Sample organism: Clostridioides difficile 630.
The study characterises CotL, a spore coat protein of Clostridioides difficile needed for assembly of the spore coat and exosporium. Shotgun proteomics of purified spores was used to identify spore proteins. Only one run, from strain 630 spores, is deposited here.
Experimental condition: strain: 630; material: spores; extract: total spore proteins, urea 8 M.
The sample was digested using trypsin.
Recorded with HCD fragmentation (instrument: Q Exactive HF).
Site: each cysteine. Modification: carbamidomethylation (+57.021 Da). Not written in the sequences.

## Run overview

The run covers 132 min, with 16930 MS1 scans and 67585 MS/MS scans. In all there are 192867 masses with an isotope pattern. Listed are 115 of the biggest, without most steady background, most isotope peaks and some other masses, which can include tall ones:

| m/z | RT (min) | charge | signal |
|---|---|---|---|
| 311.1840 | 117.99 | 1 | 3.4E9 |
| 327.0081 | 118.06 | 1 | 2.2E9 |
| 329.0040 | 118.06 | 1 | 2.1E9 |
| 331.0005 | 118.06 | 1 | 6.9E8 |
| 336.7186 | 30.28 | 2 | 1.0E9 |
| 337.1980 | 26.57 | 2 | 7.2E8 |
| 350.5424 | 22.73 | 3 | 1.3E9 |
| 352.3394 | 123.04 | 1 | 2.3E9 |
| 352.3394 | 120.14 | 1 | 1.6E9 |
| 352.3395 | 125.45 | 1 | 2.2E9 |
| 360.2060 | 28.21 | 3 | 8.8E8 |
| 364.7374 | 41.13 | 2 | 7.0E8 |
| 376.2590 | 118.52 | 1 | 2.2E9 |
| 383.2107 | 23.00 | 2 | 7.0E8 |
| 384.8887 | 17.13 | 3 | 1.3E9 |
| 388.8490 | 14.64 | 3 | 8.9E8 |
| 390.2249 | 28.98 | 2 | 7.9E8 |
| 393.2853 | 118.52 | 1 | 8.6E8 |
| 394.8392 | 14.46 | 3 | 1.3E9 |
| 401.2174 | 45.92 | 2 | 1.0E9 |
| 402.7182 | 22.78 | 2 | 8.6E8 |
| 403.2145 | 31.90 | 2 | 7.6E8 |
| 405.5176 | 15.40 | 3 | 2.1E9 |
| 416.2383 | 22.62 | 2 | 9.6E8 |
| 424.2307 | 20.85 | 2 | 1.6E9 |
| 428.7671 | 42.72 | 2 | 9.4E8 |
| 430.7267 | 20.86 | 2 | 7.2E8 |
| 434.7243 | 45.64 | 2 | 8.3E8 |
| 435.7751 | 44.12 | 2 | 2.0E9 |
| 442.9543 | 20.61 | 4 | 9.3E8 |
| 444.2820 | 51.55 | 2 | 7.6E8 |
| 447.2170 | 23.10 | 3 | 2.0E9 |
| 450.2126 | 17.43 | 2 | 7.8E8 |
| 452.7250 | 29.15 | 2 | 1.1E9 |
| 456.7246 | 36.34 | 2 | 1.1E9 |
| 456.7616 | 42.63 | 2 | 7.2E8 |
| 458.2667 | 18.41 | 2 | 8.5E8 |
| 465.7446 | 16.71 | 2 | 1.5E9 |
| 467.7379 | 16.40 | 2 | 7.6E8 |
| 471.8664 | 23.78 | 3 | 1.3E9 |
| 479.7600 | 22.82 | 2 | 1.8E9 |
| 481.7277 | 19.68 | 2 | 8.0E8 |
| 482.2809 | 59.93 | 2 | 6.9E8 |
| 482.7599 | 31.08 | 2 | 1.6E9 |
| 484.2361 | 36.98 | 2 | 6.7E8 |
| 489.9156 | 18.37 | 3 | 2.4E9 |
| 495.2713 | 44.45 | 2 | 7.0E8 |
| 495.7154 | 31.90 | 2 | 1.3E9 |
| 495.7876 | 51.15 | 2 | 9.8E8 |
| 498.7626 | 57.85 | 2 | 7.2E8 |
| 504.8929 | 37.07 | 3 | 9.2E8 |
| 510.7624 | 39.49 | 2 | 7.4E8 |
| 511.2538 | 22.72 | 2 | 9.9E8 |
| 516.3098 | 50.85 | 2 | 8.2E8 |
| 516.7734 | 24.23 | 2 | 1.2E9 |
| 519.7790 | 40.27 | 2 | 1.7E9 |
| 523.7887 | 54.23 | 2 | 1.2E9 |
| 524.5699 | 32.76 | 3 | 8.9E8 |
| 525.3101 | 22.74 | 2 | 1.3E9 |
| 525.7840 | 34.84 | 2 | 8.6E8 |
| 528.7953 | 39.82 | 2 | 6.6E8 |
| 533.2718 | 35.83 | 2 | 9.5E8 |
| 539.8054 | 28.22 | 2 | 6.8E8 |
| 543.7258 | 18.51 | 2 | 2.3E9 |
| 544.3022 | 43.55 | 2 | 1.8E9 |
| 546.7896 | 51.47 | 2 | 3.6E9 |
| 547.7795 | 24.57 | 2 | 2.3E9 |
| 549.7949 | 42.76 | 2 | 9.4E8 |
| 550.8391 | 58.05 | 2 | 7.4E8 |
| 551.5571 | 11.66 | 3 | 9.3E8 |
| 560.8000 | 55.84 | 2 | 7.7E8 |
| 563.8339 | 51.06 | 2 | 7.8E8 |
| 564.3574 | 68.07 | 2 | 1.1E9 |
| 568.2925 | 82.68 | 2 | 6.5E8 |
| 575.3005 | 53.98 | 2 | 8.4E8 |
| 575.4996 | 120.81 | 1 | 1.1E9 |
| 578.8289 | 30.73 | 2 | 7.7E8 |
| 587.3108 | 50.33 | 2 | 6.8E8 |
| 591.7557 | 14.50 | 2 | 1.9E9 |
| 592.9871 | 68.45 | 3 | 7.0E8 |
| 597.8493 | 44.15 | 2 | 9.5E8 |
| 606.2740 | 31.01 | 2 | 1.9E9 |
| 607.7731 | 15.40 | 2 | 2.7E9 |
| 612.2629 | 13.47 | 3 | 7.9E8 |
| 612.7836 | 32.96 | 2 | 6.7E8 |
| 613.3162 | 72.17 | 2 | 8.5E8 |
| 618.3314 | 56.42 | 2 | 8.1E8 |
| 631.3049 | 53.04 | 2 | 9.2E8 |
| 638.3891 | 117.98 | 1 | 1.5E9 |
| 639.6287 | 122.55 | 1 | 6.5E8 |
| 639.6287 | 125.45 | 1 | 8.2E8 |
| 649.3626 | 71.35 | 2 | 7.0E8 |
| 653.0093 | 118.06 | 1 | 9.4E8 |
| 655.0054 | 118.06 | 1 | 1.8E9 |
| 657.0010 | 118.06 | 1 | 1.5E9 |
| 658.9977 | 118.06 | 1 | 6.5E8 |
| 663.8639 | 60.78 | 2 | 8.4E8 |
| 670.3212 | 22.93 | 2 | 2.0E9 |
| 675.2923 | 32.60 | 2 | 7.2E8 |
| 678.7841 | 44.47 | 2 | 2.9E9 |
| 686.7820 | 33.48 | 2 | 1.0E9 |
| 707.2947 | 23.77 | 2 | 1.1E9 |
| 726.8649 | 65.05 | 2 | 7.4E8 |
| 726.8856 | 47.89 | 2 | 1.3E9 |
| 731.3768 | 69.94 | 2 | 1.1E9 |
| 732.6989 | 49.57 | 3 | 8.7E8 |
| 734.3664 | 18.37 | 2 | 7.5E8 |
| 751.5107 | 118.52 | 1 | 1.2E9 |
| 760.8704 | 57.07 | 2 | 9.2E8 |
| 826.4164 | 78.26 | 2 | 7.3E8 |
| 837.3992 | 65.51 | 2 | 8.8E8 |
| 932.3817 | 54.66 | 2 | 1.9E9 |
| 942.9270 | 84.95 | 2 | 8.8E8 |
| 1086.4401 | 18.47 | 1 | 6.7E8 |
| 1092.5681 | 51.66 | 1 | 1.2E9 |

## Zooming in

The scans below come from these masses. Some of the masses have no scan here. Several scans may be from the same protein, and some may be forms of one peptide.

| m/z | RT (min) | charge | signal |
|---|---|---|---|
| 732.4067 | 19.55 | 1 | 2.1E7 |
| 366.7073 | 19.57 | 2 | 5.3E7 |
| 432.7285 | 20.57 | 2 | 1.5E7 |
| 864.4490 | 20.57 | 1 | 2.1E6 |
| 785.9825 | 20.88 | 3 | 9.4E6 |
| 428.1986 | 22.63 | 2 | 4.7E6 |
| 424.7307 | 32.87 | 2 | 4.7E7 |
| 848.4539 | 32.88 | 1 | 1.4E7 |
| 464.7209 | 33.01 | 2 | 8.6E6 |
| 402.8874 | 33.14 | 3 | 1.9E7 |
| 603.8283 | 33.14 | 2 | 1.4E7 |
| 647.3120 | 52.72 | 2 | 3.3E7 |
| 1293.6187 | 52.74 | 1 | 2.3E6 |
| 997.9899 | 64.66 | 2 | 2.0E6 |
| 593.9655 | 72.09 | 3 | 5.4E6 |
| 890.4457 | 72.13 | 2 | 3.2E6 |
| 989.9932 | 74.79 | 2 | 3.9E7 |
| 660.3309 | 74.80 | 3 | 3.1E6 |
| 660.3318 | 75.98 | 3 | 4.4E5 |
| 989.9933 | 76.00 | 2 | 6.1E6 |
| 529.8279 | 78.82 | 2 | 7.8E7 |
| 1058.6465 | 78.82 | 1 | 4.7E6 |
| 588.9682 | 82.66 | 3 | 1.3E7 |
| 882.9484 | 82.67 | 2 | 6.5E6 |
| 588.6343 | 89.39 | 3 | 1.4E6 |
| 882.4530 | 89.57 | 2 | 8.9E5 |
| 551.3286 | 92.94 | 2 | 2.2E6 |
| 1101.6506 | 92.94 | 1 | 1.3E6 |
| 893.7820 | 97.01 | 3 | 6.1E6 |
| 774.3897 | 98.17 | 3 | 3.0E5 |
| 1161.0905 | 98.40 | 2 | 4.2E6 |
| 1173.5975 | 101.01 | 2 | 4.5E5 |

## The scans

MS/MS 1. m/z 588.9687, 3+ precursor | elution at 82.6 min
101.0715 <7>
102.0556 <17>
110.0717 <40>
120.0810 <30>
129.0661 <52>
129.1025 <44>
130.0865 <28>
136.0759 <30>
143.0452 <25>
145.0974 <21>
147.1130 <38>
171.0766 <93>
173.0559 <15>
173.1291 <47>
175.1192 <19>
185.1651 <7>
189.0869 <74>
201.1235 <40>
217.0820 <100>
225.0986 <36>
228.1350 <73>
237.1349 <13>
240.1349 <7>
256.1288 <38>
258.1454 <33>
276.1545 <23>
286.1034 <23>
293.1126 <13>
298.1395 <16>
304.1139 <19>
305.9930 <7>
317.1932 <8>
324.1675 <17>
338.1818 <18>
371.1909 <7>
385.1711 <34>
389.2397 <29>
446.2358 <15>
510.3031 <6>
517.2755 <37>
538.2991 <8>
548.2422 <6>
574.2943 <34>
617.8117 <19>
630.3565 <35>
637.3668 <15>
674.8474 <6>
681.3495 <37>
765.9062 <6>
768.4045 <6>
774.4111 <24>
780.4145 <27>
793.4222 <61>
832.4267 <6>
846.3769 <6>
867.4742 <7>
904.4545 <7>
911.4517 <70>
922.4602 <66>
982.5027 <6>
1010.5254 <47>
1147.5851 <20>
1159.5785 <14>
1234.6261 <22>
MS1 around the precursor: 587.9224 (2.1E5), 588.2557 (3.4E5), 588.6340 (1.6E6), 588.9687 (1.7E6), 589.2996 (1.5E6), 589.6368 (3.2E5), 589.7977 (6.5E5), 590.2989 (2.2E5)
What each peak is: 102.0556 imm(E) | 110.0717 imm(H) | 129.1025 y1-H2O | 130.0865 y1-NH3 | 136.0759 imm(Y) | 147.1130 y1 | 173.1291 internal SL-CO | 189.0869 a2 | 201.1235 internal SL | 217.0820 b2 | 225.0986 internal SH | 237.1349 internal HV | 258.1454 y2-H2O | 276.1545 y2 | 286.1034 b3-H2O | 293.1126 internal YE | 304.1139 b3 | 324.1675 internal SHV | 338.1818 internal LSH | 389.2397 y3 | 574.2943 y9++ | 617.8117 y10++ | 681.3495 y5 | 774.4111 y13++ | 780.4145 y6 | 911.4517 y7 | 1010.5254 y8 | 1147.5851 y9
Ranking:
- TDSLLSHVMVYELEK picked at isotope +1	near certain, 99%

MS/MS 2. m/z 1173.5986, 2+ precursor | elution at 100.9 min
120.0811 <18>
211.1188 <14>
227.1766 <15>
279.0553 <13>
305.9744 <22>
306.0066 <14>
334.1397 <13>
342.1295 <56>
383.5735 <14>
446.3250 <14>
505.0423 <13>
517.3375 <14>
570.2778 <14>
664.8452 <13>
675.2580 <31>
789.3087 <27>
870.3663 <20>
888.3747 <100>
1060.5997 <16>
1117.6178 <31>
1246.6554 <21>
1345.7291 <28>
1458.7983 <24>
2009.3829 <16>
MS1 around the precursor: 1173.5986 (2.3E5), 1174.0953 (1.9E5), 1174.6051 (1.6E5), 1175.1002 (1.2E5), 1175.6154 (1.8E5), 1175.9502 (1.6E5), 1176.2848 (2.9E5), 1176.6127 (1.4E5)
What each peak is: 120.0811 imm(F) | 334.1397 internal GEF | 342.1295 b3 | 517.3375 y5 | 675.2580 b6 | 789.3087 b7 | 870.3663 b8-H2O | 888.3747 b8 | 1060.5997 y10 | 1117.6178 y11 | 1246.6554 y12 | 1345.7291 y13 | 1458.7983 y14
Ranking:
- (+26.02)-EGEFGENVIVEGPLAFDLAVSK	toss-up, 40%
- something unlisted	toss-up, 60%

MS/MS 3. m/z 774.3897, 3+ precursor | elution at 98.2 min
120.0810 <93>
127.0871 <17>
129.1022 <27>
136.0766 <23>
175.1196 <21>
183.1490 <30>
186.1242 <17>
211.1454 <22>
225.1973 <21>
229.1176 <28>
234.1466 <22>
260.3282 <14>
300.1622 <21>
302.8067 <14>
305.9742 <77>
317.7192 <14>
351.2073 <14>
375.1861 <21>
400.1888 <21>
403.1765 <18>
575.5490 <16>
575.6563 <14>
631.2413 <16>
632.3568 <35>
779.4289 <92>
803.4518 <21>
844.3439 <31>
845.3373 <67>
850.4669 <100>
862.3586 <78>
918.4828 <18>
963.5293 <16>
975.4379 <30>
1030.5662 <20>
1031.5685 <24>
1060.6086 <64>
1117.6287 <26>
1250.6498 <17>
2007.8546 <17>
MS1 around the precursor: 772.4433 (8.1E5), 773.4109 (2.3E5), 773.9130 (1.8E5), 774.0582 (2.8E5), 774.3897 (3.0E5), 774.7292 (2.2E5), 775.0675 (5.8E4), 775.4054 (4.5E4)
What each peak is: 120.0810 imm(F) | 129.1022 y1-H2O | 183.1490 internal PL-CO | 211.1454 internal PL | 229.1176 internal VE | 234.1466 y2 | 631.2413 b6-H2O | 632.3568 y6 | 779.4289 y7 | 844.3439 b8-H2O | 845.3373 b8-NH3 | 850.4669 y8 | 862.3586 b8 | 975.4379 b9 | 1060.6086 y10 | 1117.6287 y11
Ranking:
- EGEFGENVIVEGPLAFDLAVSK picked at isotope +1	very likely, 90%

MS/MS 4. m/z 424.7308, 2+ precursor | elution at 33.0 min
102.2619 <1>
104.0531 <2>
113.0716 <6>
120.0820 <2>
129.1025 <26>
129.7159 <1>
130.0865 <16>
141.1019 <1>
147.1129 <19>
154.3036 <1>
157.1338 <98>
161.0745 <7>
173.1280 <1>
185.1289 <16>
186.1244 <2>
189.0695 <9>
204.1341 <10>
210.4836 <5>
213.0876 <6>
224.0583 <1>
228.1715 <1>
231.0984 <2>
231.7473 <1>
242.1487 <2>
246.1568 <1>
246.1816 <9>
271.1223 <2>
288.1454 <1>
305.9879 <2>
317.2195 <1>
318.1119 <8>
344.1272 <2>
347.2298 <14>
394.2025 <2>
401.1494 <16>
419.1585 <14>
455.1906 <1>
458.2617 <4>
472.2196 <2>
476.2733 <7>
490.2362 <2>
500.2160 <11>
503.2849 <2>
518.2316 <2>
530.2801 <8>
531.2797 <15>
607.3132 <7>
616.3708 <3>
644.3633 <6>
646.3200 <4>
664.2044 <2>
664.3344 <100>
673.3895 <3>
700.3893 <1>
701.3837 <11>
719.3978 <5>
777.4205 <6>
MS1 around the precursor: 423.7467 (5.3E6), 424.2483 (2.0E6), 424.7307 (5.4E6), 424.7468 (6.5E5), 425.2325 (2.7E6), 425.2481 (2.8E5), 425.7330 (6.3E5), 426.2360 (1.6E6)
What each peak is: 104.0531 imm(M) | 129.1025 y1-H2O | 130.0865 y1-NH3 | 147.1129 y1 | 157.1338 a2 | 161.0745 internal GM-CO | 185.1289 b2 | 189.0695 internal GM | 213.0876 internal ET-H2O | 228.1715 y2-H2O | 231.0984 internal ET | 242.1487 b3 | 246.1816 y2 | 318.1119 internal GME | 347.2298 y3 | 419.1585 internal GMET | 458.2617 y4-H2O | 476.2733 y4 | 607.3132 y5 | 646.3200 y6-H2O | 664.3344 y6 | 777.4205 y7
Ranking:
- ALGMETVK	near certain, 99%

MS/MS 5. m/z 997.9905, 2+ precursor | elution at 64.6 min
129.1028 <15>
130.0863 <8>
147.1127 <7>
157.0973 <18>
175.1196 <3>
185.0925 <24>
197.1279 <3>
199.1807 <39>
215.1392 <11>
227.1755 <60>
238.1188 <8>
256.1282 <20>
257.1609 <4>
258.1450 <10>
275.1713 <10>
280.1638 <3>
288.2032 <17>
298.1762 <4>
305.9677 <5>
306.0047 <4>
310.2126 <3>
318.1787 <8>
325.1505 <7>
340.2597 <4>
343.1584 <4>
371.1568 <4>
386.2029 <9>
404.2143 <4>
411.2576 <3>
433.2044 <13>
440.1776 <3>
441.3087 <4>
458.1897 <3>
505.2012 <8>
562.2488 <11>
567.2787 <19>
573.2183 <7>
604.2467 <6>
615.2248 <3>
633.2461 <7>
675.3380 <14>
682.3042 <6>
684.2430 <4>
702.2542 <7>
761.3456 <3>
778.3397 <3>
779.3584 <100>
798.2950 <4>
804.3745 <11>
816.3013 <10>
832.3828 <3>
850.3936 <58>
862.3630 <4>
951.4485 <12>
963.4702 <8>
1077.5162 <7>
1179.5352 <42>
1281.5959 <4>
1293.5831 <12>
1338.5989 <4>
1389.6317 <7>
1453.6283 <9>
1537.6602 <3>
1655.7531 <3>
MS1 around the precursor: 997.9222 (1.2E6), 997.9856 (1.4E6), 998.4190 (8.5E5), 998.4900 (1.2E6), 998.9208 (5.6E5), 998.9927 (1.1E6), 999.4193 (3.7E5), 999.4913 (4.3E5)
What each peak is: 129.1028 y1-H2O | 130.0863 y1-NH3 | 147.1127 y1 | 197.1279 internal IT-H2O | 199.1807 a2 | 215.1392 internal IT | 227.1755 b2 | 257.1609 y2-H2O | 258.1450 y2-NH3 | 275.1713 y2 | 340.2597 b3 | 386.2029 y3-H2O | 404.2143 y3 | 441.3087 b4 | 567.2787 y4 | 682.3042 y5 | 761.3456 y6-H2O | 779.3584 y6 | 832.3828 y7-H2O | 850.3936 y7 | 963.4702 y8 | 1077.5162 y9 | 1338.5989 y12 | 1389.6317 y13-CH4SO | 1453.6283 y13 | 1537.6602 y14-NH3
Ranking:
- LLITTDGGM(+15.99)NIAPDYEQK	near certain, 99%

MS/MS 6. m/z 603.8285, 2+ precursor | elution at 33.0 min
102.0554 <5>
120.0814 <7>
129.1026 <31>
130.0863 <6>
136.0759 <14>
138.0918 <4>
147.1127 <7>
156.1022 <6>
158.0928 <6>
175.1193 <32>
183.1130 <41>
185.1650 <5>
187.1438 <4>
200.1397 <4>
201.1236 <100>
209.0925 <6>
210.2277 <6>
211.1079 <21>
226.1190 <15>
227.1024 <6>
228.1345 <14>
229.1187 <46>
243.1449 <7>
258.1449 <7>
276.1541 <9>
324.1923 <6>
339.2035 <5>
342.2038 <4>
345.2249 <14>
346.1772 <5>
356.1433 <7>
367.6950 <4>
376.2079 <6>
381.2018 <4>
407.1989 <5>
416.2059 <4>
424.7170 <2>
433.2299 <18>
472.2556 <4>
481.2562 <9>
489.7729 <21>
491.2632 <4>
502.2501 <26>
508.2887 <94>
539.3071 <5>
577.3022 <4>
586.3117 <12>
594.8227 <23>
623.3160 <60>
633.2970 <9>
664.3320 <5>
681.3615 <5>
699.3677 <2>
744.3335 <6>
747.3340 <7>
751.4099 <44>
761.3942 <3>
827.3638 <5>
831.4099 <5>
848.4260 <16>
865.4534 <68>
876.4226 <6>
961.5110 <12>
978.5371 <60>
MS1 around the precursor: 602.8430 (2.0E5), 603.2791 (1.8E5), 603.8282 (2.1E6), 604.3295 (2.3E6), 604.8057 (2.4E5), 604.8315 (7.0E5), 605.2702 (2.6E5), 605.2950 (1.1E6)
What each peak is: 102.0554 a1 | 136.0759 imm(Y) | 158.0928 y1-NH3 | 175.1193 y1 | 200.1397 internal LN-CO | 201.1236 a2 | 211.1079 b2-H2O | 228.1345 internal LN | 229.1187 b2 | 243.1449 internal NK | 324.1923 b3-H2O | 342.2038 b3 | 345.2249 y3 | 367.6950 y6-NH3++ | 376.2079 y6++ | 424.7170 y7-NH3++ | 433.2299 y7++ | 481.2562 y8-NH3++ | 489.7729 y8++ | 491.2632 y4-NH3 | 508.2887 y4 | 539.3071 y9++ | 594.8227 precursor-H2O++ | 623.3160 y5 | 681.3615 b6-H2O | 699.3677 b6 | 751.4099 y6 | 848.4260 y7-NH3 | 865.4534 y7 | 961.5110 y8-NH3 | 978.5371 y8
Ranking:
- EVLNKDYGLR	near certain, 99%

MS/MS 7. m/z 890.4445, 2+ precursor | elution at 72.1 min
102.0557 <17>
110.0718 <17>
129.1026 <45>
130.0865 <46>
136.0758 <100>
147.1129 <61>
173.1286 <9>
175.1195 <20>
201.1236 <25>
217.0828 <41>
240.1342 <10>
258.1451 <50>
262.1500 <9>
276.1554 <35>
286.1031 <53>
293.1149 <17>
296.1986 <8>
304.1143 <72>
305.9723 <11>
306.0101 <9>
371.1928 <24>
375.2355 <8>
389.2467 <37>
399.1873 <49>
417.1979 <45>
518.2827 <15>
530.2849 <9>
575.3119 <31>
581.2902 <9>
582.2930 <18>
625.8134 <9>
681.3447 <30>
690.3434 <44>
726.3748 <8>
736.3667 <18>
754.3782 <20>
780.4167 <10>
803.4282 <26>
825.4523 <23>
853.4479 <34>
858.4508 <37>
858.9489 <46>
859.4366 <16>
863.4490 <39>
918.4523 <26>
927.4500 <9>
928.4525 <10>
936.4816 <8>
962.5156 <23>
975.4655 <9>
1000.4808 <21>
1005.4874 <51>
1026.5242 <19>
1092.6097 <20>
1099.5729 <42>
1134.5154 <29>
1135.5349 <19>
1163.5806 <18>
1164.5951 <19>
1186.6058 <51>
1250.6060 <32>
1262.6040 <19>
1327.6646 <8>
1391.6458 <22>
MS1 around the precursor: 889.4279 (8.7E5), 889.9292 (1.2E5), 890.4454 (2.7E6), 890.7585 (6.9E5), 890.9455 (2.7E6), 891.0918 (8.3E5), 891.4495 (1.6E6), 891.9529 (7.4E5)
What each peak is: 102.0557 imm(E) | 110.0718 imm(H) | 129.1026 y1-H2O | 130.0865 y1-NH3 | 136.0758 imm(Y) | 147.1129 y1 | 173.1286 internal SL-CO | 201.1236 internal SL | 217.0828 b2 | 258.1451 y2-H2O | 276.1554 y2 | 286.1031 b3-H2O | 293.1149 internal YE | 304.1143 b3 | 389.2467 y3 | 399.1873 b4-H2O | 417.1979 b4 | 518.2827 y4 | 530.2849 b5 | 582.2930 y9++ | 625.8134 y10++ | 681.3447 y5 | 726.3748 a7 | 736.3667 b7-H2O | 754.3782 b7 | 780.4167 y6 | 825.4523 a8 | 853.4479 b8 | 858.4508 precursor-CH4SO++ | 858.9489 precursor-CH4SO++ isotope | 863.4490 y7-CH4SO | 927.4500 y7 | 928.4525 y7 isotope | 936.4816 b9-CH4SO | 962.5156 y8-CH4SO | 1000.4808 b9 | 1026.5242 y8 | 1099.5729 y9-CH4SO | 1163.5806 y9 | 1186.6058 y10-CH4SO | 1250.6060 y10 | 1262.6040 b11 | 1391.6458 b12
Ranking:
- TDSLLSHVM(+15.99)VYELEK	near certain, 99%

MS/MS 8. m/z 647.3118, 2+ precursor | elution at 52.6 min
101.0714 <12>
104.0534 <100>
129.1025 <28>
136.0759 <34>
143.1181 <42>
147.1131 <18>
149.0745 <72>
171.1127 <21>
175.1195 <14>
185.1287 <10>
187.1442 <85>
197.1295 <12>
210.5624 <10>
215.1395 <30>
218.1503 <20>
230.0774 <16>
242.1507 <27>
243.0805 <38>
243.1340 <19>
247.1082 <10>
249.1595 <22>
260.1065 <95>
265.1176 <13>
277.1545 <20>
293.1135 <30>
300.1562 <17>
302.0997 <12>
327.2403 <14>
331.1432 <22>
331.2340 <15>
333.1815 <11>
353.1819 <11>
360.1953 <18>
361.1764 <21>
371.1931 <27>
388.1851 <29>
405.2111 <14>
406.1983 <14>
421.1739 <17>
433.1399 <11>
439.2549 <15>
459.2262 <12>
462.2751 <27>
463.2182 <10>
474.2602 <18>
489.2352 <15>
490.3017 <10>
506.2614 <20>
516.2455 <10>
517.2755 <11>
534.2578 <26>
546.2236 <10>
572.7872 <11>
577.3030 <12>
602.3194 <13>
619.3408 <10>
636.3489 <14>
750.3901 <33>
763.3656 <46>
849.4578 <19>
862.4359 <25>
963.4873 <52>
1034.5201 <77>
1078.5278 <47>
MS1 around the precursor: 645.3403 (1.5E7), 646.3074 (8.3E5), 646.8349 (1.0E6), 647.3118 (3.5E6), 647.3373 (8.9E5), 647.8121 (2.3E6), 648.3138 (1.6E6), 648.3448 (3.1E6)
What each peak is: 101.0714 imm(Q) | 104.0534 imm(M) | 129.1025 y1-H2O | 147.1131 y1 | 218.1503 y2 | 243.0805 b2-NH3 | 260.1065 b2 | 302.0997 internal DAD | 331.1432 b3 | 331.2340 y3 | 433.1399 internal DADM | 462.2751 y4 | 572.7872 y11-H2O++ | 577.3030 y5 | 763.3656 y7 | 862.4359 y8 | 963.4873 y9 | 1034.5201 y10
Ranking:
- MQATVDADMLAK	near certain, 99%

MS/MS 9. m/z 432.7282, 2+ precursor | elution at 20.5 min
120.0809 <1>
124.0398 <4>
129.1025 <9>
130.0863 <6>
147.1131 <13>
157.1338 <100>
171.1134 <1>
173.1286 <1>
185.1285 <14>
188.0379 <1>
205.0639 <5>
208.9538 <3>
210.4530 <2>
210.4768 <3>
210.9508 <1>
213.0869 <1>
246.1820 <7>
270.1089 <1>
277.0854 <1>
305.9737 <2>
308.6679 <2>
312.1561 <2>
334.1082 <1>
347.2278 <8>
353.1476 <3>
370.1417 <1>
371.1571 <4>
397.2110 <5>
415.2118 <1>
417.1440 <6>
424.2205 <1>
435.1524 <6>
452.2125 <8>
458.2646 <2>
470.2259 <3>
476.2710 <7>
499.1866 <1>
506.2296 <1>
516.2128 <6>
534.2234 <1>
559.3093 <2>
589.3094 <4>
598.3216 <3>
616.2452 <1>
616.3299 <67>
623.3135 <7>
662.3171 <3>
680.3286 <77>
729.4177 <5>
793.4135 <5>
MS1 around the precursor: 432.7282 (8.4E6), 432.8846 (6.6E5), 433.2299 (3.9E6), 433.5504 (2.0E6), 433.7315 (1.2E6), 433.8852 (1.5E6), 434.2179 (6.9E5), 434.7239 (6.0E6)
Compared with scan 4, the neutral mass is about 15.99 Da heavier. Recurring here: that scan's b2, y1, y2, y3 and y4. Moved by the same mass: that scan's y5 to 623.3135, y6 to 680.3286, y7 to 793.4135.
What each peak is: 129.1025 y1-H2O | 130.0863 y1-NH3 | 147.1131 y1 | 157.1338 a2 | 171.1134 internal LG | 185.1285 b2 | 205.0639 internal GM(+15.99) | 246.1820 y2 | 277.0854 internal M(+15.99)E | 312.1561 y5++ | 334.1082 internal GM(+15.99)E | 347.2278 y3 | 397.2110 y7++ | 424.2205 precursor-NH3++ | 435.1524 internal GM(+15.99)ET | 458.2646 y4-H2O | 476.2710 y4 | 559.3093 y5-CH4SO | 616.3299 y6-CH4SO | 623.3135 y5 | 662.3171 y6-H2O | 680.3286 y6 | 729.4177 y7-CH4SO | 793.4135 y7
Ranking:
- ALGM(+15.99)ETVK	near certain, 99%

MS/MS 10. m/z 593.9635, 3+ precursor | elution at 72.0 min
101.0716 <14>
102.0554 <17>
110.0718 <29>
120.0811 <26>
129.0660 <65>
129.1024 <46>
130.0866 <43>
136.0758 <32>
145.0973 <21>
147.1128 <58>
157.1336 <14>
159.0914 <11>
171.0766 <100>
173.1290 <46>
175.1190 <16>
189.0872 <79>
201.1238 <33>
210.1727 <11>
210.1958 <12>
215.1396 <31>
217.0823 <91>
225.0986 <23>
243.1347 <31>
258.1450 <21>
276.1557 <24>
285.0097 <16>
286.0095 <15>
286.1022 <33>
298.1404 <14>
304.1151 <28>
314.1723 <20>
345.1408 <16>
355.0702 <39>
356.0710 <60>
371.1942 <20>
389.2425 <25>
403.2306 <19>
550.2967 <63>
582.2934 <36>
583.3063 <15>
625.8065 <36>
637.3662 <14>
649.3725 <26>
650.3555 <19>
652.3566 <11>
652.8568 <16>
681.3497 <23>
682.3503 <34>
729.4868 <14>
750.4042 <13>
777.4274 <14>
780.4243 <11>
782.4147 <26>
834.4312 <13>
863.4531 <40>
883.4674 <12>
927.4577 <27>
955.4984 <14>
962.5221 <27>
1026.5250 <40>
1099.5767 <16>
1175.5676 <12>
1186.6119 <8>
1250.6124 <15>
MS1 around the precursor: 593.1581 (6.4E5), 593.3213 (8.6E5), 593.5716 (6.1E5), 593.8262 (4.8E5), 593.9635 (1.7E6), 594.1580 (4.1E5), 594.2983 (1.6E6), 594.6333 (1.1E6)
The same neutral mass as scan 7, in a different charge state and at about the same time. The peaks in common include scan 7's y3, y5, y6, y7, y8, y9++, y10 and y10++.
What each peak is: 102.0554 imm(E) | 110.0718 imm(H) | 129.1024 y1-H2O | 130.0866 y1-NH3 | 136.0758 imm(Y) | 147.1128 y1 | 189.0872 a2 | 217.0823 b2 | 258.1450 y2-H2O | 276.1557 y2 | 286.1022 b3-H2O | 304.1151 b3 | 389.2425 y3 | 550.2967 y9-CH4SO++ | 582.2934 y9++ | 625.8065 y10++ | 650.3555 y11-CH4SO++ | 681.3497 y5 | 682.3503 y11++ | 780.4243 y6 | 782.4147 y13++ | 863.4531 y7-CH4SO | 927.4577 y7 | 962.5221 y8-CH4SO | 1026.5250 y8 | 1099.5767 y9-CH4SO | 1186.6119 y10-CH4SO | 1250.6124 y10
Ranking:
- TDSLLSHVM(+15.99)VYELEK	near certain, 99%

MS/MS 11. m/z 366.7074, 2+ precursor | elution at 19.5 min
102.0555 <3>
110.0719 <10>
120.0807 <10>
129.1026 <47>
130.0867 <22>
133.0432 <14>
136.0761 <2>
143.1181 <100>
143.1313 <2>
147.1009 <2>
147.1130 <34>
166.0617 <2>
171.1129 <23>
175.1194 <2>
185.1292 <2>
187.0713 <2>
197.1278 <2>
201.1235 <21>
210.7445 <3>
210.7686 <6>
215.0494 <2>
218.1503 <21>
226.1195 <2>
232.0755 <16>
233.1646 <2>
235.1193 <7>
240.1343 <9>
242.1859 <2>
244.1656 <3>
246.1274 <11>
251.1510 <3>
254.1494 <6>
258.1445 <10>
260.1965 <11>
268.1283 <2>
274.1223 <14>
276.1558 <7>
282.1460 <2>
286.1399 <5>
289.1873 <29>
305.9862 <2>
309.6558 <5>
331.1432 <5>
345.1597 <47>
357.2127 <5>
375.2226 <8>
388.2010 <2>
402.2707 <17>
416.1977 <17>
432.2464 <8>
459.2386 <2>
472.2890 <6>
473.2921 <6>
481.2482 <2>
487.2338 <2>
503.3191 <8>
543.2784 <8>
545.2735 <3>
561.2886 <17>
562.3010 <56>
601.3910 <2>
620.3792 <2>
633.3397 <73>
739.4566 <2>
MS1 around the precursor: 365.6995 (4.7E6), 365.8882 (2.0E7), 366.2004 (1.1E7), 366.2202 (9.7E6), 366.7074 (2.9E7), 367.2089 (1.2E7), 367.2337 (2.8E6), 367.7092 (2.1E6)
What each peak is: 129.1026 y1-H2O | 130.0867 y1-NH3 | 133.0432 imm(C(cam)) | 143.1181 a2 | 147.1130 y1 | 171.1129 b2 | 185.1292 internal LA | 201.1235 y2-NH3 | 218.1503 y2 | 232.0755 internal AC | 246.1274 internal CL-CO | 274.1223 internal CL | 289.1873 y3 | 331.1432 b3 | 345.1597 internal ACL | 402.2707 y4 | 416.1977 internal ACLA | 545.2735 y5-NH3 | 562.3010 y5 | 633.3397 y6
Ranking:
- VACLAAK	near certain, 99%

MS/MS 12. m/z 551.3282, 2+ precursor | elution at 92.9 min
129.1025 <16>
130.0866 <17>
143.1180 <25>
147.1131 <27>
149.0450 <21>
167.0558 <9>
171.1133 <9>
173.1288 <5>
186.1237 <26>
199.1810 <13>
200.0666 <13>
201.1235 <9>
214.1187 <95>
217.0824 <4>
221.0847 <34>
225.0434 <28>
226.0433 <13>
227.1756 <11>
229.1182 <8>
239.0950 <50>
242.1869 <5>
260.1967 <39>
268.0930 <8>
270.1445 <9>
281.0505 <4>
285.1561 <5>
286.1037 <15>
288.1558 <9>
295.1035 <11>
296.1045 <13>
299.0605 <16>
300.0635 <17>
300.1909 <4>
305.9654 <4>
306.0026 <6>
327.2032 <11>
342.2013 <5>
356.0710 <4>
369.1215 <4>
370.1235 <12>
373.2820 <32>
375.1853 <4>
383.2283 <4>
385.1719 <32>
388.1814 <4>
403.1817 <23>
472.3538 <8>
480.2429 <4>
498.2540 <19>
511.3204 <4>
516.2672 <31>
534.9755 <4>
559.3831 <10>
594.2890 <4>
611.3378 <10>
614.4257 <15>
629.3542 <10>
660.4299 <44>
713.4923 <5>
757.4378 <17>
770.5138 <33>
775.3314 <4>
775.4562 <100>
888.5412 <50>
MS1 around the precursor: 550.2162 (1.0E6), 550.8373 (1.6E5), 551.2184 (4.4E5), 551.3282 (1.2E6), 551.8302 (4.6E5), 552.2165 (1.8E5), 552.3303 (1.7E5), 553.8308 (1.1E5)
What each peak is: 129.1025 y1-H2O | 130.0866 y1-NH3 | 147.1131 y1 | 186.1237 a2 | 199.1810 internal LL-CO | 201.1235 internal LD-CO | 214.1187 b2 | 217.0824 internal DT | 227.1756 internal LL | 229.1182 internal LD | 242.1869 y2-H2O | 260.1967 y2 | 270.1445 internal TSV-H2O | 288.1558 internal TSV | 300.1909 internal SVI | 327.2032 b3 | 342.2013 internal LLD | 373.2820 y3 | 403.1817 internal DTSV | 472.3538 y4 | 559.3831 y5 | 660.4299 y6 | 775.4562 y7 | 888.5412 y8
Ranking:
- (+43.01)-GLLDTSVILK	very likely, 85%
- something unlisted	long shot, 15%

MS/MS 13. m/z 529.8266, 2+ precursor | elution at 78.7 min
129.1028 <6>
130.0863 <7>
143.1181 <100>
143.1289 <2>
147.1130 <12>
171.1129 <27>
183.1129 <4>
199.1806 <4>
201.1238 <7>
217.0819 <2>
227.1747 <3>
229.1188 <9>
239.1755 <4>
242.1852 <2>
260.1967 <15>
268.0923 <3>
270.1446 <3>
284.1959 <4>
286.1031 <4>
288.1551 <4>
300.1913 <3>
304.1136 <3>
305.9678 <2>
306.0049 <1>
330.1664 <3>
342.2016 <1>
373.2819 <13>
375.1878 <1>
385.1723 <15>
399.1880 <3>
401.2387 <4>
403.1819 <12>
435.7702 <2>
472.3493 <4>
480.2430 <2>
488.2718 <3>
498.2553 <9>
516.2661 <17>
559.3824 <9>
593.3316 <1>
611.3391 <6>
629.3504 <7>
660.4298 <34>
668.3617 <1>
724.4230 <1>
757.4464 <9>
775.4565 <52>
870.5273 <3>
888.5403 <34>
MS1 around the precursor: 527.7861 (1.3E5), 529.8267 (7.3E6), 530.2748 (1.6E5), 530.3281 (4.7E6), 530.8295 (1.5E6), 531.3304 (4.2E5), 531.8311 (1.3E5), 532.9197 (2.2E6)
Relative to scan 12, this peptide measures about 43.00 Da lighter. Recurring here: that scan's y1, y2, y3, y4, y5, y6, y7 and y8. Shifted by that mass: that scan's b2 to 171.1129, b3 to 284.1959.
What each peak is: 129.1028 y1-H2O | 130.0863 y1-NH3 | 143.1181 a2 | 147.1130 y1 | 171.1129 b2 | 199.1806 internal LL-CO | 201.1238 internal LD-CO | 217.0819 internal DT | 227.1747 internal LL | 229.1188 internal LD | 242.1852 y2-H2O | 260.1967 y2 | 270.1446 internal TSV-H2O | 284.1959 b3 | 286.1031 internal DTS-H2O | 288.1551 internal TSV | 300.1913 internal SVI | 304.1136 internal DTS | 330.1664 internal LDT | 342.2016 internal LLD | 373.2819 y3 | 401.2387 internal TSVI | 403.1819 internal DTSV | 435.7702 y8-H2O++ | 472.3493 y4 | 559.3824 y5 | 660.4298 y6 | 668.3617 b7-H2O | 757.4464 y7-H2O | 775.4565 y7 | 870.5273 y8-H2O | 888.5403 y8
Ranking:
- GLLDTSVILK	near certain, 99%

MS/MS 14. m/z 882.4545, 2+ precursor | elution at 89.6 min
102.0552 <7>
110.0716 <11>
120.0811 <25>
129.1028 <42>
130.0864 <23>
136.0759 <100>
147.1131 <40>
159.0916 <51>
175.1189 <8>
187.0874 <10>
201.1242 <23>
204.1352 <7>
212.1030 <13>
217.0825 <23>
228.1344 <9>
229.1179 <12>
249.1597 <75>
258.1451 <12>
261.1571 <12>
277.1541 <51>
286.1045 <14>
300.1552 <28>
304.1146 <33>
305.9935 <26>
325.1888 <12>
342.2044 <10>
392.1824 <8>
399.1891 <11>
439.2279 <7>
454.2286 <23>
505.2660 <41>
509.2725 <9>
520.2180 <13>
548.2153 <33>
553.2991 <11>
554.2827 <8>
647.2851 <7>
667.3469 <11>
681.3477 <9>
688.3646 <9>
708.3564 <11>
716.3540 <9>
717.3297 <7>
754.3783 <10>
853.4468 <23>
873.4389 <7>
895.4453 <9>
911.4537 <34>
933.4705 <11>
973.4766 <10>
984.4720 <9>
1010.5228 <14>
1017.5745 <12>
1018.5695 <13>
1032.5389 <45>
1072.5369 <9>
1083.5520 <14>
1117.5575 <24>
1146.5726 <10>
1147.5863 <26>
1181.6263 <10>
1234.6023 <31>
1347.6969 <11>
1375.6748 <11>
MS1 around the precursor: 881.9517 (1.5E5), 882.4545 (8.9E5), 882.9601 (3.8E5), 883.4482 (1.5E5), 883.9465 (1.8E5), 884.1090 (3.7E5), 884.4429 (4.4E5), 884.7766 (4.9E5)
Compared with scan 10, this peptide measures about 15.97 Da lighter. Shared peaks include scan 10's b2, b3, y1 and y5.
What each peak is: 102.0552 imm(E) | 110.0716 imm(H) | 129.1028 y1-H2O | 130.0864 y1-NH3 | 136.0759 imm(Y) | 147.1131 y1 | 217.0825 b2 | 258.1451 y2-H2O | 286.1045 b3-H2O | 304.1146 b3 | 392.1824 internal VYE | 399.1891 b4-H2O | 505.2660 internal VYEL | 681.3477 y5 | 754.3783 b7 | 853.4468 b8 | 873.4389 precursor-H2O++ | 911.4537 y7 | 984.4720 b9 | 1010.5228 y8 | 1083.5520 b10 | 1147.5863 y9 | 1234.6023 y10 | 1347.6969 y11 | 1375.6748 b12
Ranking:
- TDSLLSHVMVYELEK	very likely, 90%

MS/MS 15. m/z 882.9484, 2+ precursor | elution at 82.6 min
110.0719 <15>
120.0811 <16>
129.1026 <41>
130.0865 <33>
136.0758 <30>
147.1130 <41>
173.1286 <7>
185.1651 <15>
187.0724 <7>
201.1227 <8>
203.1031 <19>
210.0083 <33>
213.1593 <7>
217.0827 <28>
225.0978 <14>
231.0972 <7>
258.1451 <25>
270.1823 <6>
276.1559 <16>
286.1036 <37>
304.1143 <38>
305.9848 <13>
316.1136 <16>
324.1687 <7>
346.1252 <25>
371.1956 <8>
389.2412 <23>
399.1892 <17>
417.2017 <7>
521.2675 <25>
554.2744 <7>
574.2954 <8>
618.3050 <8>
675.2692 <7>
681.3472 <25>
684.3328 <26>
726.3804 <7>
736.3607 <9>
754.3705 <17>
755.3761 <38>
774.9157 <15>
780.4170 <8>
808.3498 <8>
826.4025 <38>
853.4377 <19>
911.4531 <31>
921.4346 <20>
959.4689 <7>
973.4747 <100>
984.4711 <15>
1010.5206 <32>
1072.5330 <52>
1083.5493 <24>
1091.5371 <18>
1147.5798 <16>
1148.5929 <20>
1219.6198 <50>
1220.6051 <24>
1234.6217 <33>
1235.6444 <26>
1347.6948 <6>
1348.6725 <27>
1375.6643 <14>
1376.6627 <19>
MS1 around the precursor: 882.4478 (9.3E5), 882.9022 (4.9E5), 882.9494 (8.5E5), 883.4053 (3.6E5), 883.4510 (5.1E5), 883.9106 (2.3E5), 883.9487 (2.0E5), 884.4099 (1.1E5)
What each peak is: 110.0719 imm(H) | 129.1026 y1-H2O | 130.0865 y1-NH3 | 136.0758 imm(Y) | 147.1130 y1 | 173.1286 internal SL-CO | 201.1227 internal SL | 217.0827 b2 | 225.0978 internal SH | 258.1451 y2-H2O | 276.1559 y2 | 286.1036 b3-H2O | 304.1143 b3 | 324.1687 internal SHV | 389.2412 y3 | 399.1892 b4-H2O | 417.2017 b4 | 574.2954 y9++ | 681.3472 y5 | 726.3804 a7 | 736.3607 b7-H2O | 754.3705 b7 | 755.3761 b7 isotope | 780.4170 y6 | 853.4377 b8 | 911.4531 y7 | 984.4711 b9 | 1010.5206 y8 | 1083.5493 b10 | 1147.5798 y9 | 1148.5929 y9 isotope | 1234.6217 y10 | 1347.6948 y11 | 1375.6643 b12 | 1376.6627 b12 isotope
Ranking:
- TDSLLSHVMVYELEK picked at isotope +1	near certain, 99%

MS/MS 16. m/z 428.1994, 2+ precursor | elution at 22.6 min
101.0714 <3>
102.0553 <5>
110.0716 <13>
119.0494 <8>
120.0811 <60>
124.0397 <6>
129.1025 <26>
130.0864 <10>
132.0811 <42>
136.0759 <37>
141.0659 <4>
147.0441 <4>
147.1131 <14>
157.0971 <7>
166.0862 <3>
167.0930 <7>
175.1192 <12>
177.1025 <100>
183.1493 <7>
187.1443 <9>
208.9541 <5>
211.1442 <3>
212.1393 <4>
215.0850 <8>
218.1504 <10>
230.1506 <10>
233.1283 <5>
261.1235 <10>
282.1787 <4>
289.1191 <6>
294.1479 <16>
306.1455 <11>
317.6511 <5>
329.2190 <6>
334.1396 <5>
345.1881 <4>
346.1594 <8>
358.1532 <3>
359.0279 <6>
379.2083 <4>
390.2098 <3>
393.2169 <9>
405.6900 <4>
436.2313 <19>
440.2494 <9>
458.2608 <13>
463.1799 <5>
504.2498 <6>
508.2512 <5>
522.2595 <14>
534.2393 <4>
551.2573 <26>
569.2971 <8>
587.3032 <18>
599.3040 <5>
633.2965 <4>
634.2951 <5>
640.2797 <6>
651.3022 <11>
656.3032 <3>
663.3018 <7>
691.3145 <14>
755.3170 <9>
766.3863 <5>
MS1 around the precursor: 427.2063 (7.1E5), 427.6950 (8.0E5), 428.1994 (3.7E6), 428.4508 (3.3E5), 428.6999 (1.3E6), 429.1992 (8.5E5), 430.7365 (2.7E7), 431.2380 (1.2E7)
What each peak is: 102.0553 a1 | 120.0811 imm(F) | 129.1025 y1-H2O | 130.0864 y1-NH3 | 147.1131 y1 | 230.1506 y2-CH4SO | 294.1479 y2 | 329.2190 y3-CH4SO | 393.2169 y3 | 463.1799 b4
Ranking:
- EADFVM(+15.99)K	very likely, 85%
- something unlisted	long shot, 15%

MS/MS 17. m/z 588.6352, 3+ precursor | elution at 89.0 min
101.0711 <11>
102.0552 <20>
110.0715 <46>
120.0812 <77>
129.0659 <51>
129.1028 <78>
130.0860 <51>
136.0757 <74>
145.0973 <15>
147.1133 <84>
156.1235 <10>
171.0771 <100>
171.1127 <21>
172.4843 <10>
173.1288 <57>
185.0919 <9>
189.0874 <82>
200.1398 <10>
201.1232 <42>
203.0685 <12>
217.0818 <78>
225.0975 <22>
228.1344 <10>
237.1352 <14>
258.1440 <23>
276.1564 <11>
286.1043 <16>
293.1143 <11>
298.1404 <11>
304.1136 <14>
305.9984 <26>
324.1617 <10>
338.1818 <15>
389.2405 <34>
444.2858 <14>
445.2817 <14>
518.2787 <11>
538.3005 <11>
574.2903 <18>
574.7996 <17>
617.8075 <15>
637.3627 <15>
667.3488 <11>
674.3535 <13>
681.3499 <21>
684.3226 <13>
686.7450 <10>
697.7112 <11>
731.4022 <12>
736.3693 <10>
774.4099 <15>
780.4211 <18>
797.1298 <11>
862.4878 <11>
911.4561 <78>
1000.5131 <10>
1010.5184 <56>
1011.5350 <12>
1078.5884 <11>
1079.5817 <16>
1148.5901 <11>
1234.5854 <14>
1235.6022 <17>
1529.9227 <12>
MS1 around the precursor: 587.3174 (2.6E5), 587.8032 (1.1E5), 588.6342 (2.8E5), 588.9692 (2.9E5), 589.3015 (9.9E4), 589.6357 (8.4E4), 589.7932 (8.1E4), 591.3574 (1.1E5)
The same neutral mass as scan 14, in a different charge state. Shared peaks include that scan's b2, b3, y1, y5, y7 and y8.
What each peak is: 102.0552 imm(E) | 110.0715 imm(H) | 129.1028 y1-H2O | 130.0860 y1-NH3 | 136.0757 imm(Y) | 147.1133 y1 | 173.1288 internal SL-CO | 189.0874 a2 | 201.1232 internal SL | 203.0685 internal DS | 217.0818 b2 | 225.0975 internal SH | 237.1352 internal HV | 258.1440 y2-H2O | 276.1564 y2 | 286.1043 b3-H2O | 293.1143 internal YE | 304.1136 b3 | 338.1818 internal LSH | 389.2405 y3 | 518.2787 y4 | 574.2903 y9++ | 617.8075 y10++ | 674.3535 y11++ | 681.3499 y5 | 736.3693 b7-H2O | 774.4099 y13++ | 780.4211 y6 | 911.4561 y7 | 1010.5184 y8
Ranking:
- TDSLLSHVMVYELEK	near certain, 99%

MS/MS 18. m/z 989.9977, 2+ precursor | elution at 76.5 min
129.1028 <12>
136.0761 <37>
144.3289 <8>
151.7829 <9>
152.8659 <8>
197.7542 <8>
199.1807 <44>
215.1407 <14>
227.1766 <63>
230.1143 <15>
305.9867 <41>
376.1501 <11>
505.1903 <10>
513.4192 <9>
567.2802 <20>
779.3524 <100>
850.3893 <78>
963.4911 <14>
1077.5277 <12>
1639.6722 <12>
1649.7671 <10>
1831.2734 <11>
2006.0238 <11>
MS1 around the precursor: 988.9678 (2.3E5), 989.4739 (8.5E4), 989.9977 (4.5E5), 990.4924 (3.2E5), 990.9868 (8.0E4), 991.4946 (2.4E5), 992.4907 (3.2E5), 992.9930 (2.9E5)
Compared with scan 5, this peptide measures about 15.99 Da lighter. The peaks in common include scan 5's b2, y4, y6, y7, y8 and y9.
What each peak is: 129.1028 y1-H2O | 136.0761 imm(Y) | 199.1807 a2 | 215.1407 internal IT | 227.1766 b2 | 376.1501 internal PDY | 567.2802 y4 | 779.3524 y6 | 850.3893 y7 | 963.4911 y8 | 1077.5277 y9
Ranking:
- LLITTDGGMNIAPDYEQK	very likely, 90%

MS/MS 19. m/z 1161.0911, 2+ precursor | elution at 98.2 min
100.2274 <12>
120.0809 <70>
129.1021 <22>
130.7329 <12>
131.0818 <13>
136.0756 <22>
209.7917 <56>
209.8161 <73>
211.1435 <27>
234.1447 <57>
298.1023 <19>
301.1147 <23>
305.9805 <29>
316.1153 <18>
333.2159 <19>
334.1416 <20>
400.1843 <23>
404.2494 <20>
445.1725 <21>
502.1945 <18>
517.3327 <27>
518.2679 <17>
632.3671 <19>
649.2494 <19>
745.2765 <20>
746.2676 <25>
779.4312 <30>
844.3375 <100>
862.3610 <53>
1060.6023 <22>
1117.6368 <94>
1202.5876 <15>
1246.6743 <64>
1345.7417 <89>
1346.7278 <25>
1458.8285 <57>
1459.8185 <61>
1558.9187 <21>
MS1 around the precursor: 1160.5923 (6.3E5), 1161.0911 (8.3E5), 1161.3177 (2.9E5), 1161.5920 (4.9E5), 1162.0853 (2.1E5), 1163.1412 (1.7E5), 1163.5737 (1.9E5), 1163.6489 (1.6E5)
What each peak is: 120.0809 imm(F) | 129.1021 y1-H2O | 211.1435 internal PL | 234.1447 y2 | 298.1023 b3-H2O | 301.1147 internal GEN | 316.1153 b3 | 333.2159 y3 | 334.1416 internal GEF | 400.1843 internal GENV | 404.2494 y4 | 445.1725 b4-H2O | 502.1945 b5-H2O | 517.3327 y5 | 632.3671 y6 | 649.2494 b6 | 745.2765 b7-H2O | 746.2676 b7-NH3 | 779.4312 y7 | 844.3375 b8-H2O | 862.3610 b8 | 1060.6023 y10 | 1117.6368 y11 | 1246.6743 y12 | 1345.7417 y13 | 1458.8285 y14
Ranking:
- EGEFGENVIVEGPLAFDLAVSK picked at isotope +1	near certain, 99%

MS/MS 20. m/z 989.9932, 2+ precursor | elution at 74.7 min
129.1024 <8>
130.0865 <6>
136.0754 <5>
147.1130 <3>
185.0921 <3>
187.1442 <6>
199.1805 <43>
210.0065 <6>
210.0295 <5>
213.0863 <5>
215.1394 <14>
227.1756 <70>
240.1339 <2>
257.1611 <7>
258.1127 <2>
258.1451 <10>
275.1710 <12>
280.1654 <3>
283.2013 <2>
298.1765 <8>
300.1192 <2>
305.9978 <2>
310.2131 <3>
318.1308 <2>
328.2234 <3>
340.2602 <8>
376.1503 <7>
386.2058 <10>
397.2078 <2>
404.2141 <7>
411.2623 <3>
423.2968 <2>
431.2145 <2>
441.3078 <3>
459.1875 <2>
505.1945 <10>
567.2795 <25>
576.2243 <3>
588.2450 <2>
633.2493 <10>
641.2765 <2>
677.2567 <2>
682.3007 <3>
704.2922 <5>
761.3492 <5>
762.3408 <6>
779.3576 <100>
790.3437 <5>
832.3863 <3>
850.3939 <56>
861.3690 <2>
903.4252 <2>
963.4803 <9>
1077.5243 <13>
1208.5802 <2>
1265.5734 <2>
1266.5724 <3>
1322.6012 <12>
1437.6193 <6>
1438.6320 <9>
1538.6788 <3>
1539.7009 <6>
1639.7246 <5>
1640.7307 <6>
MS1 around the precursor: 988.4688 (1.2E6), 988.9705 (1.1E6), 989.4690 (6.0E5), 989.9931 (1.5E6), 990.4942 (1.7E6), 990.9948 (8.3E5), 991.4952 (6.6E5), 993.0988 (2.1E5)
Same precursor as scan 18, but 2 min earlier. Shared peaks include scan 18's b2, y4, y6, y7, y8 and y9.
What each peak is: 129.1024 y1-H2O | 130.0865 y1-NH3 | 136.0754 imm(Y) | 147.1130 y1 | 185.0921 internal PD-CO | 187.1442 internal IT-CO | 199.1805 a2 | 213.0863 internal PD | 215.1394 internal IT | 227.1756 b2 | 257.1611 y2-H2O | 258.1451 y2-NH3 | 275.1710 y2 | 300.1192 internal TTD-H2O | 310.2131 internal LIT-H2O | 318.1308 internal TTD | 328.2234 internal LIT | 340.2602 b3 | 376.1503 internal PDY | 386.2058 y3-H2O | 397.2078 internal IAPD | 404.2141 y3 | 423.2968 b4-H2O | 431.2145 internal ITTD | 441.3078 b4 | 505.1945 internal PDYE | 567.2795 y4 | 633.2493 internal PDYEQ | 682.3007 y5 | 761.3492 y6-H2O | 779.3576 y6 | 832.3863 y7-H2O | 850.3939 y7 | 963.4803 y8 | 1077.5243 y9 | 1265.5734 y11 | 1266.5724 y11 isotope | 1322.6012 y12 | 1437.6193 y13 | 1438.6320 y13 isotope | 1538.6788 y14 | 1639.7246 y15 | 1640.7307 y15 isotope
Ranking:
- LLITTDGGMNIAPDYEQK	near certain, 99%

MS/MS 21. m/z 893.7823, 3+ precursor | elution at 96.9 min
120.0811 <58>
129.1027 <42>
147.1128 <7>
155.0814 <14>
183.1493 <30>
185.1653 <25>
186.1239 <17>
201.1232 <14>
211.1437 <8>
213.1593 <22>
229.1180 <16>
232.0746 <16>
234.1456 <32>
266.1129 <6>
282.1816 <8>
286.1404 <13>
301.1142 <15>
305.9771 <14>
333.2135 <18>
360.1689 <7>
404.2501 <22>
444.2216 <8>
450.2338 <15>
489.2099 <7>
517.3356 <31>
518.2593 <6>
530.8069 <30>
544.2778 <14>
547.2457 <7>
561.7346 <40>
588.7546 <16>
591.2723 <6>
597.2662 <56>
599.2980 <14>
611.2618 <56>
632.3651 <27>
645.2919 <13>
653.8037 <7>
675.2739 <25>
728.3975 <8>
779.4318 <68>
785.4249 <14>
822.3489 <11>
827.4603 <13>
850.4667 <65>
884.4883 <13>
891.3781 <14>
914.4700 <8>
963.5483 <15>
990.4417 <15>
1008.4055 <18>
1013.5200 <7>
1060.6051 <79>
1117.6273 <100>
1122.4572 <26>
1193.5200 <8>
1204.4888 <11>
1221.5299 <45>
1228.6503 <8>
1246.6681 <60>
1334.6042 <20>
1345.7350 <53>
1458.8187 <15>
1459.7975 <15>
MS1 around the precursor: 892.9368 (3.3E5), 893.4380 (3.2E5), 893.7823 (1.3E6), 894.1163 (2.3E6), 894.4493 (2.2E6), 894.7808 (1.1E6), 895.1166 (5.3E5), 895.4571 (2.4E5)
What each peak is: 120.0811 imm(F) | 129.1027 y1-H2O | 147.1128 y1 | 155.0814 internal GP | 183.1493 internal PL-CO | 185.1653 internal VI-CO | 201.1232 internal VE-CO | 211.1437 internal PL | 213.1593 internal VI | 229.1180 internal VE | 232.0746 b2 | 234.1456 y2 | 282.1816 internal PLA | 286.1404 internal VEG | 301.1142 internal GEN | 333.2135 y3 | 360.1689 b3 | 404.2501 y4 | 489.2099 b4 | 517.3356 y5 | 530.8069 y10++ | 544.2778 internal PLAFD | 561.7346 b10++ | 611.2618 b11++ | 632.3651 y6 | 675.2739 b6 | 779.4318 y7 | 822.3489 b7 | 827.4603 y16-H2O++ | 850.4667 y8 | 963.5483 y9 | 1008.4055 b9 | 1060.6051 y10 | 1117.6273 y11 | 1122.4572 b10 | 1193.5200 a11 | 1204.4888 b11-NH3 | 1221.5299 b11 | 1228.6503 y12-H2O | 1246.6681 y12 | 1334.6042 b12 | 1345.7350 y13 | 1458.8187 y14
Ranking:
- ACKEGEFGENVIVEGPLAFDLAVSK	near certain, 99%

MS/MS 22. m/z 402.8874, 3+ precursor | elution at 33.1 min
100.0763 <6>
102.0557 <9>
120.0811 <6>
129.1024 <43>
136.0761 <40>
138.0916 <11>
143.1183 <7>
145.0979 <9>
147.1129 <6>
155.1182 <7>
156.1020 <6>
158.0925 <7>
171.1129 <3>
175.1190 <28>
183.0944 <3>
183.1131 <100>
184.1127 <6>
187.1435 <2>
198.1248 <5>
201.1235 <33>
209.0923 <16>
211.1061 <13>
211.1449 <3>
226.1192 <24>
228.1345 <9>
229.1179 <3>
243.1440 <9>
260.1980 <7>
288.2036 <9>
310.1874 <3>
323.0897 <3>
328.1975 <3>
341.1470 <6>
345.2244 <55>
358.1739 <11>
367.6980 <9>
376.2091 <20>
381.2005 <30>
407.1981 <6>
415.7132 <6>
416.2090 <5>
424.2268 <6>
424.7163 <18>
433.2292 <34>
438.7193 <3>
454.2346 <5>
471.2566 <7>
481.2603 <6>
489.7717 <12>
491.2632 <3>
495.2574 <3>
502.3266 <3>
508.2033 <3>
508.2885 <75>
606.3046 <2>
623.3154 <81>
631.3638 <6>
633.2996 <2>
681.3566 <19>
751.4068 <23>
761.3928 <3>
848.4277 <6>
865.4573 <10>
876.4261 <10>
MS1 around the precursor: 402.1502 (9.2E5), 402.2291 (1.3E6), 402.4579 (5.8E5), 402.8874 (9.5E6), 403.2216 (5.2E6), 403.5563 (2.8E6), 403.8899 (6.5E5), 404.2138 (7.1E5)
The same neutral mass as scan 6, in a different charge state and at about the same time. Recurring here: scan 6's y3, y4, y5, y6, y6++, y7, y7++ and y8++.
What each peak is: 102.0557 a1 | 136.0761 imm(Y) | 143.1183 internal GL-CO | 158.0925 y1-NH3 | 171.1129 internal GL | 175.1190 y1 | 201.1235 a2 | 211.1061 b2-H2O | 228.1345 internal LN | 229.1179 b2 | 243.1440 internal NK | 288.2036 y2 | 328.1975 y3-NH3 | 345.2244 y3 | 358.1739 internal NKD | 367.6980 y6-NH3++ | 376.2091 y6++ | 424.2268 y7-H2O++ | 424.7163 y7-NH3++ | 433.2292 y7++ | 471.2566 internal LNKD | 481.2603 y8-NH3++ | 489.7717 y8++ | 491.2632 y4-NH3 | 508.2885 y4 | 623.3154 y5 | 681.3566 b6-H2O | 751.4068 y6 | 848.4277 y7-NH3 | 865.4573 y7
Ranking:
- EVLNKDYGLR	near certain, 99%

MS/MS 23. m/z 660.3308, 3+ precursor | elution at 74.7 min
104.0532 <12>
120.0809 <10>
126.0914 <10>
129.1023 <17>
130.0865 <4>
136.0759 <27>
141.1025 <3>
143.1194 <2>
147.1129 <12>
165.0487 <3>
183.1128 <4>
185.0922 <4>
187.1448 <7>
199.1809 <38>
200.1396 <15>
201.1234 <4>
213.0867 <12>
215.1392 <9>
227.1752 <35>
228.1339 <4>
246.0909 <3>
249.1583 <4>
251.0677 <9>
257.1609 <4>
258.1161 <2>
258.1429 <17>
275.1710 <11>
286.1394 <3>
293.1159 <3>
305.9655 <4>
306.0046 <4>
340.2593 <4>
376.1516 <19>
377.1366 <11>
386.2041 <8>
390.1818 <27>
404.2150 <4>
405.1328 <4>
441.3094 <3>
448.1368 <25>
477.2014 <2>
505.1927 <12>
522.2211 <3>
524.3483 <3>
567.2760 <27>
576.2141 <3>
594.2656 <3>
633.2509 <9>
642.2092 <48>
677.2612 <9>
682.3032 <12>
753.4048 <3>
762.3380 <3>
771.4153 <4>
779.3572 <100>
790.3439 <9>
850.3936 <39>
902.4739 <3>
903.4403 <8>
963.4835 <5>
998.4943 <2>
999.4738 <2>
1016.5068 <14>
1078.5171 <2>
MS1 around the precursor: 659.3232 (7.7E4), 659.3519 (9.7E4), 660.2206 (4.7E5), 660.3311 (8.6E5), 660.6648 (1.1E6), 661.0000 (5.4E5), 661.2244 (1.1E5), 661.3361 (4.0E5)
The same neutral mass as scan 20, at another charge and at about the same time. Shared peaks include scan 20's y1, y2, y3, y4, y5, y6, y7 and y8.
What each peak is: 104.0532 imm(M) | 129.1023 y1-H2O | 130.0865 y1-NH3 | 136.0759 imm(Y) | 147.1129 y1 | 185.0922 internal PD-CO | 187.1448 internal IT-CO | 199.1809 a2 | 200.1396 internal NI-CO | 213.0867 internal PD | 215.1392 internal IT | 227.1752 b2 | 228.1339 internal NI | 246.0909 internal MN | 257.1609 y2-H2O | 258.1429 y2-NH3 | 275.1710 y2 | 340.2593 b3 | 376.1516 internal PDY | 386.2041 y3-H2O | 390.1818 y6++ | 404.2150 y3 | 441.3094 b4 | 505.1927 internal PDYE | 524.3483 b5-H2O | 567.2760 y4 | 633.2509 internal PDYEQ | 682.3032 y5 | 779.3572 y6 | 850.3936 y7 | 963.4835 y8 | 998.4943 b10-H2O | 999.4738 b10-NH3 | 1016.5068 b10
Ranking:
- LLITTDGGMNIAPDYEQK	near certain, 99%

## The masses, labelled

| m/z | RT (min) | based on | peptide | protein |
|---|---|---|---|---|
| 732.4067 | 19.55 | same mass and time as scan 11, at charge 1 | VACLAAK | ptb1 |
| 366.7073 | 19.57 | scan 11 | VACLAAK | ptb1 |
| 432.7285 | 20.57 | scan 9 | ALGM(+15.99)ETVK | ptb1 |
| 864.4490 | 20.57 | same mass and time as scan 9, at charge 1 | ALGM(+15.99)ETVK | ptb1 |
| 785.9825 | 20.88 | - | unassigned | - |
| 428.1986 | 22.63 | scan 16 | EADFVM(+15.99)K | ptb1 |
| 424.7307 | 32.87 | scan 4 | ALGMETVK | ptb1 |
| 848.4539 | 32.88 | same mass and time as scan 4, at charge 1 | ALGMETVK | ptb1 |
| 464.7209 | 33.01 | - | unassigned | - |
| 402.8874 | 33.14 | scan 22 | EVLNKDYGLR | ptb1 |
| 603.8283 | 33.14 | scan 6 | EVLNKDYGLR | ptb1 |
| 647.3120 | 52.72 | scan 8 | MQATVDADMLAK | ptb1 |
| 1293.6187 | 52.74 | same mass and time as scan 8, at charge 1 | MQATVDADMLAK | ptb1 |
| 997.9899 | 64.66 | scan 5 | LLITTDGGM(+15.99)NIAPDYEQK | ptb1 |
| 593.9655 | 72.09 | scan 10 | TDSLLSHVM(+15.99)VYELEK | ptb1 |
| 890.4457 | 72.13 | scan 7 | TDSLLSHVM(+15.99)VYELEK | ptb1 |
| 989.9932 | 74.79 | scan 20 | LLITTDGGMNIAPDYEQK | ptb1 |
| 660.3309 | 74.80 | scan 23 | LLITTDGGMNIAPDYEQK | ptb1 |
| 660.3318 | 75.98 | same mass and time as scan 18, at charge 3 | LLITTDGGMNIAPDYEQK | ptb1 |
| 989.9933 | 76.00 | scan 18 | LLITTDGGMNIAPDYEQK | ptb1 |
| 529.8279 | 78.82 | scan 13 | GLLDTSVILK | ptb1 |
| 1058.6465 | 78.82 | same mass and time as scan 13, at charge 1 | GLLDTSVILK | ptb1 |
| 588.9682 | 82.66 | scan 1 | TDSLLSHVMVYELEK picked at isotope +1 | ptb1 |
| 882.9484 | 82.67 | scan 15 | TDSLLSHVMVYELEK picked at isotope +1 | ptb1 |
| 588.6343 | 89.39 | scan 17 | TDSLLSHVMVYELEK | ptb1 |
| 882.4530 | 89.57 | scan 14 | TDSLLSHVMVYELEK | ptb1 |
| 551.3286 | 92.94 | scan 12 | (+43.01)-GLLDTSVILK | ptb1 |
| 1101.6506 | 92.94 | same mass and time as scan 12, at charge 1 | (+43.01)-GLLDTSVILK | ptb1 |
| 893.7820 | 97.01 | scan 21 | ACKEGEFGENVIVEGPLAFDLAVSK | ptb1 |
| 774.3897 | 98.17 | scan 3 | EGEFGENVIVEGPLAFDLAVSK picked at isotope +1 | ptb1 |
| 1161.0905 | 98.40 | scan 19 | EGEFGENVIVEGPLAFDLAVSK picked at isotope +1 | ptb1 |
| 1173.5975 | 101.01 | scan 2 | (+26.02)-EGEFGENVIVEGPLAFDLAVSK (only a guess) | ptb1, if the peptide is right |

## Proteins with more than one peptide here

- Scans 1, 3, 4, 5, 6, 7, 8, 9, 10, 11, 12, 13, 14, 15, 16, 17, 18, 19, 20, 21, 22 and 23: 10 peptides of Phosphate butyryltransferase (Phosphotransbutyrylase) (ptb1, Q189Q9). These scans cover residues 91-132, 136-153, 166-180 and 187-223 of its 303 residues. Scan 2 may belong here too.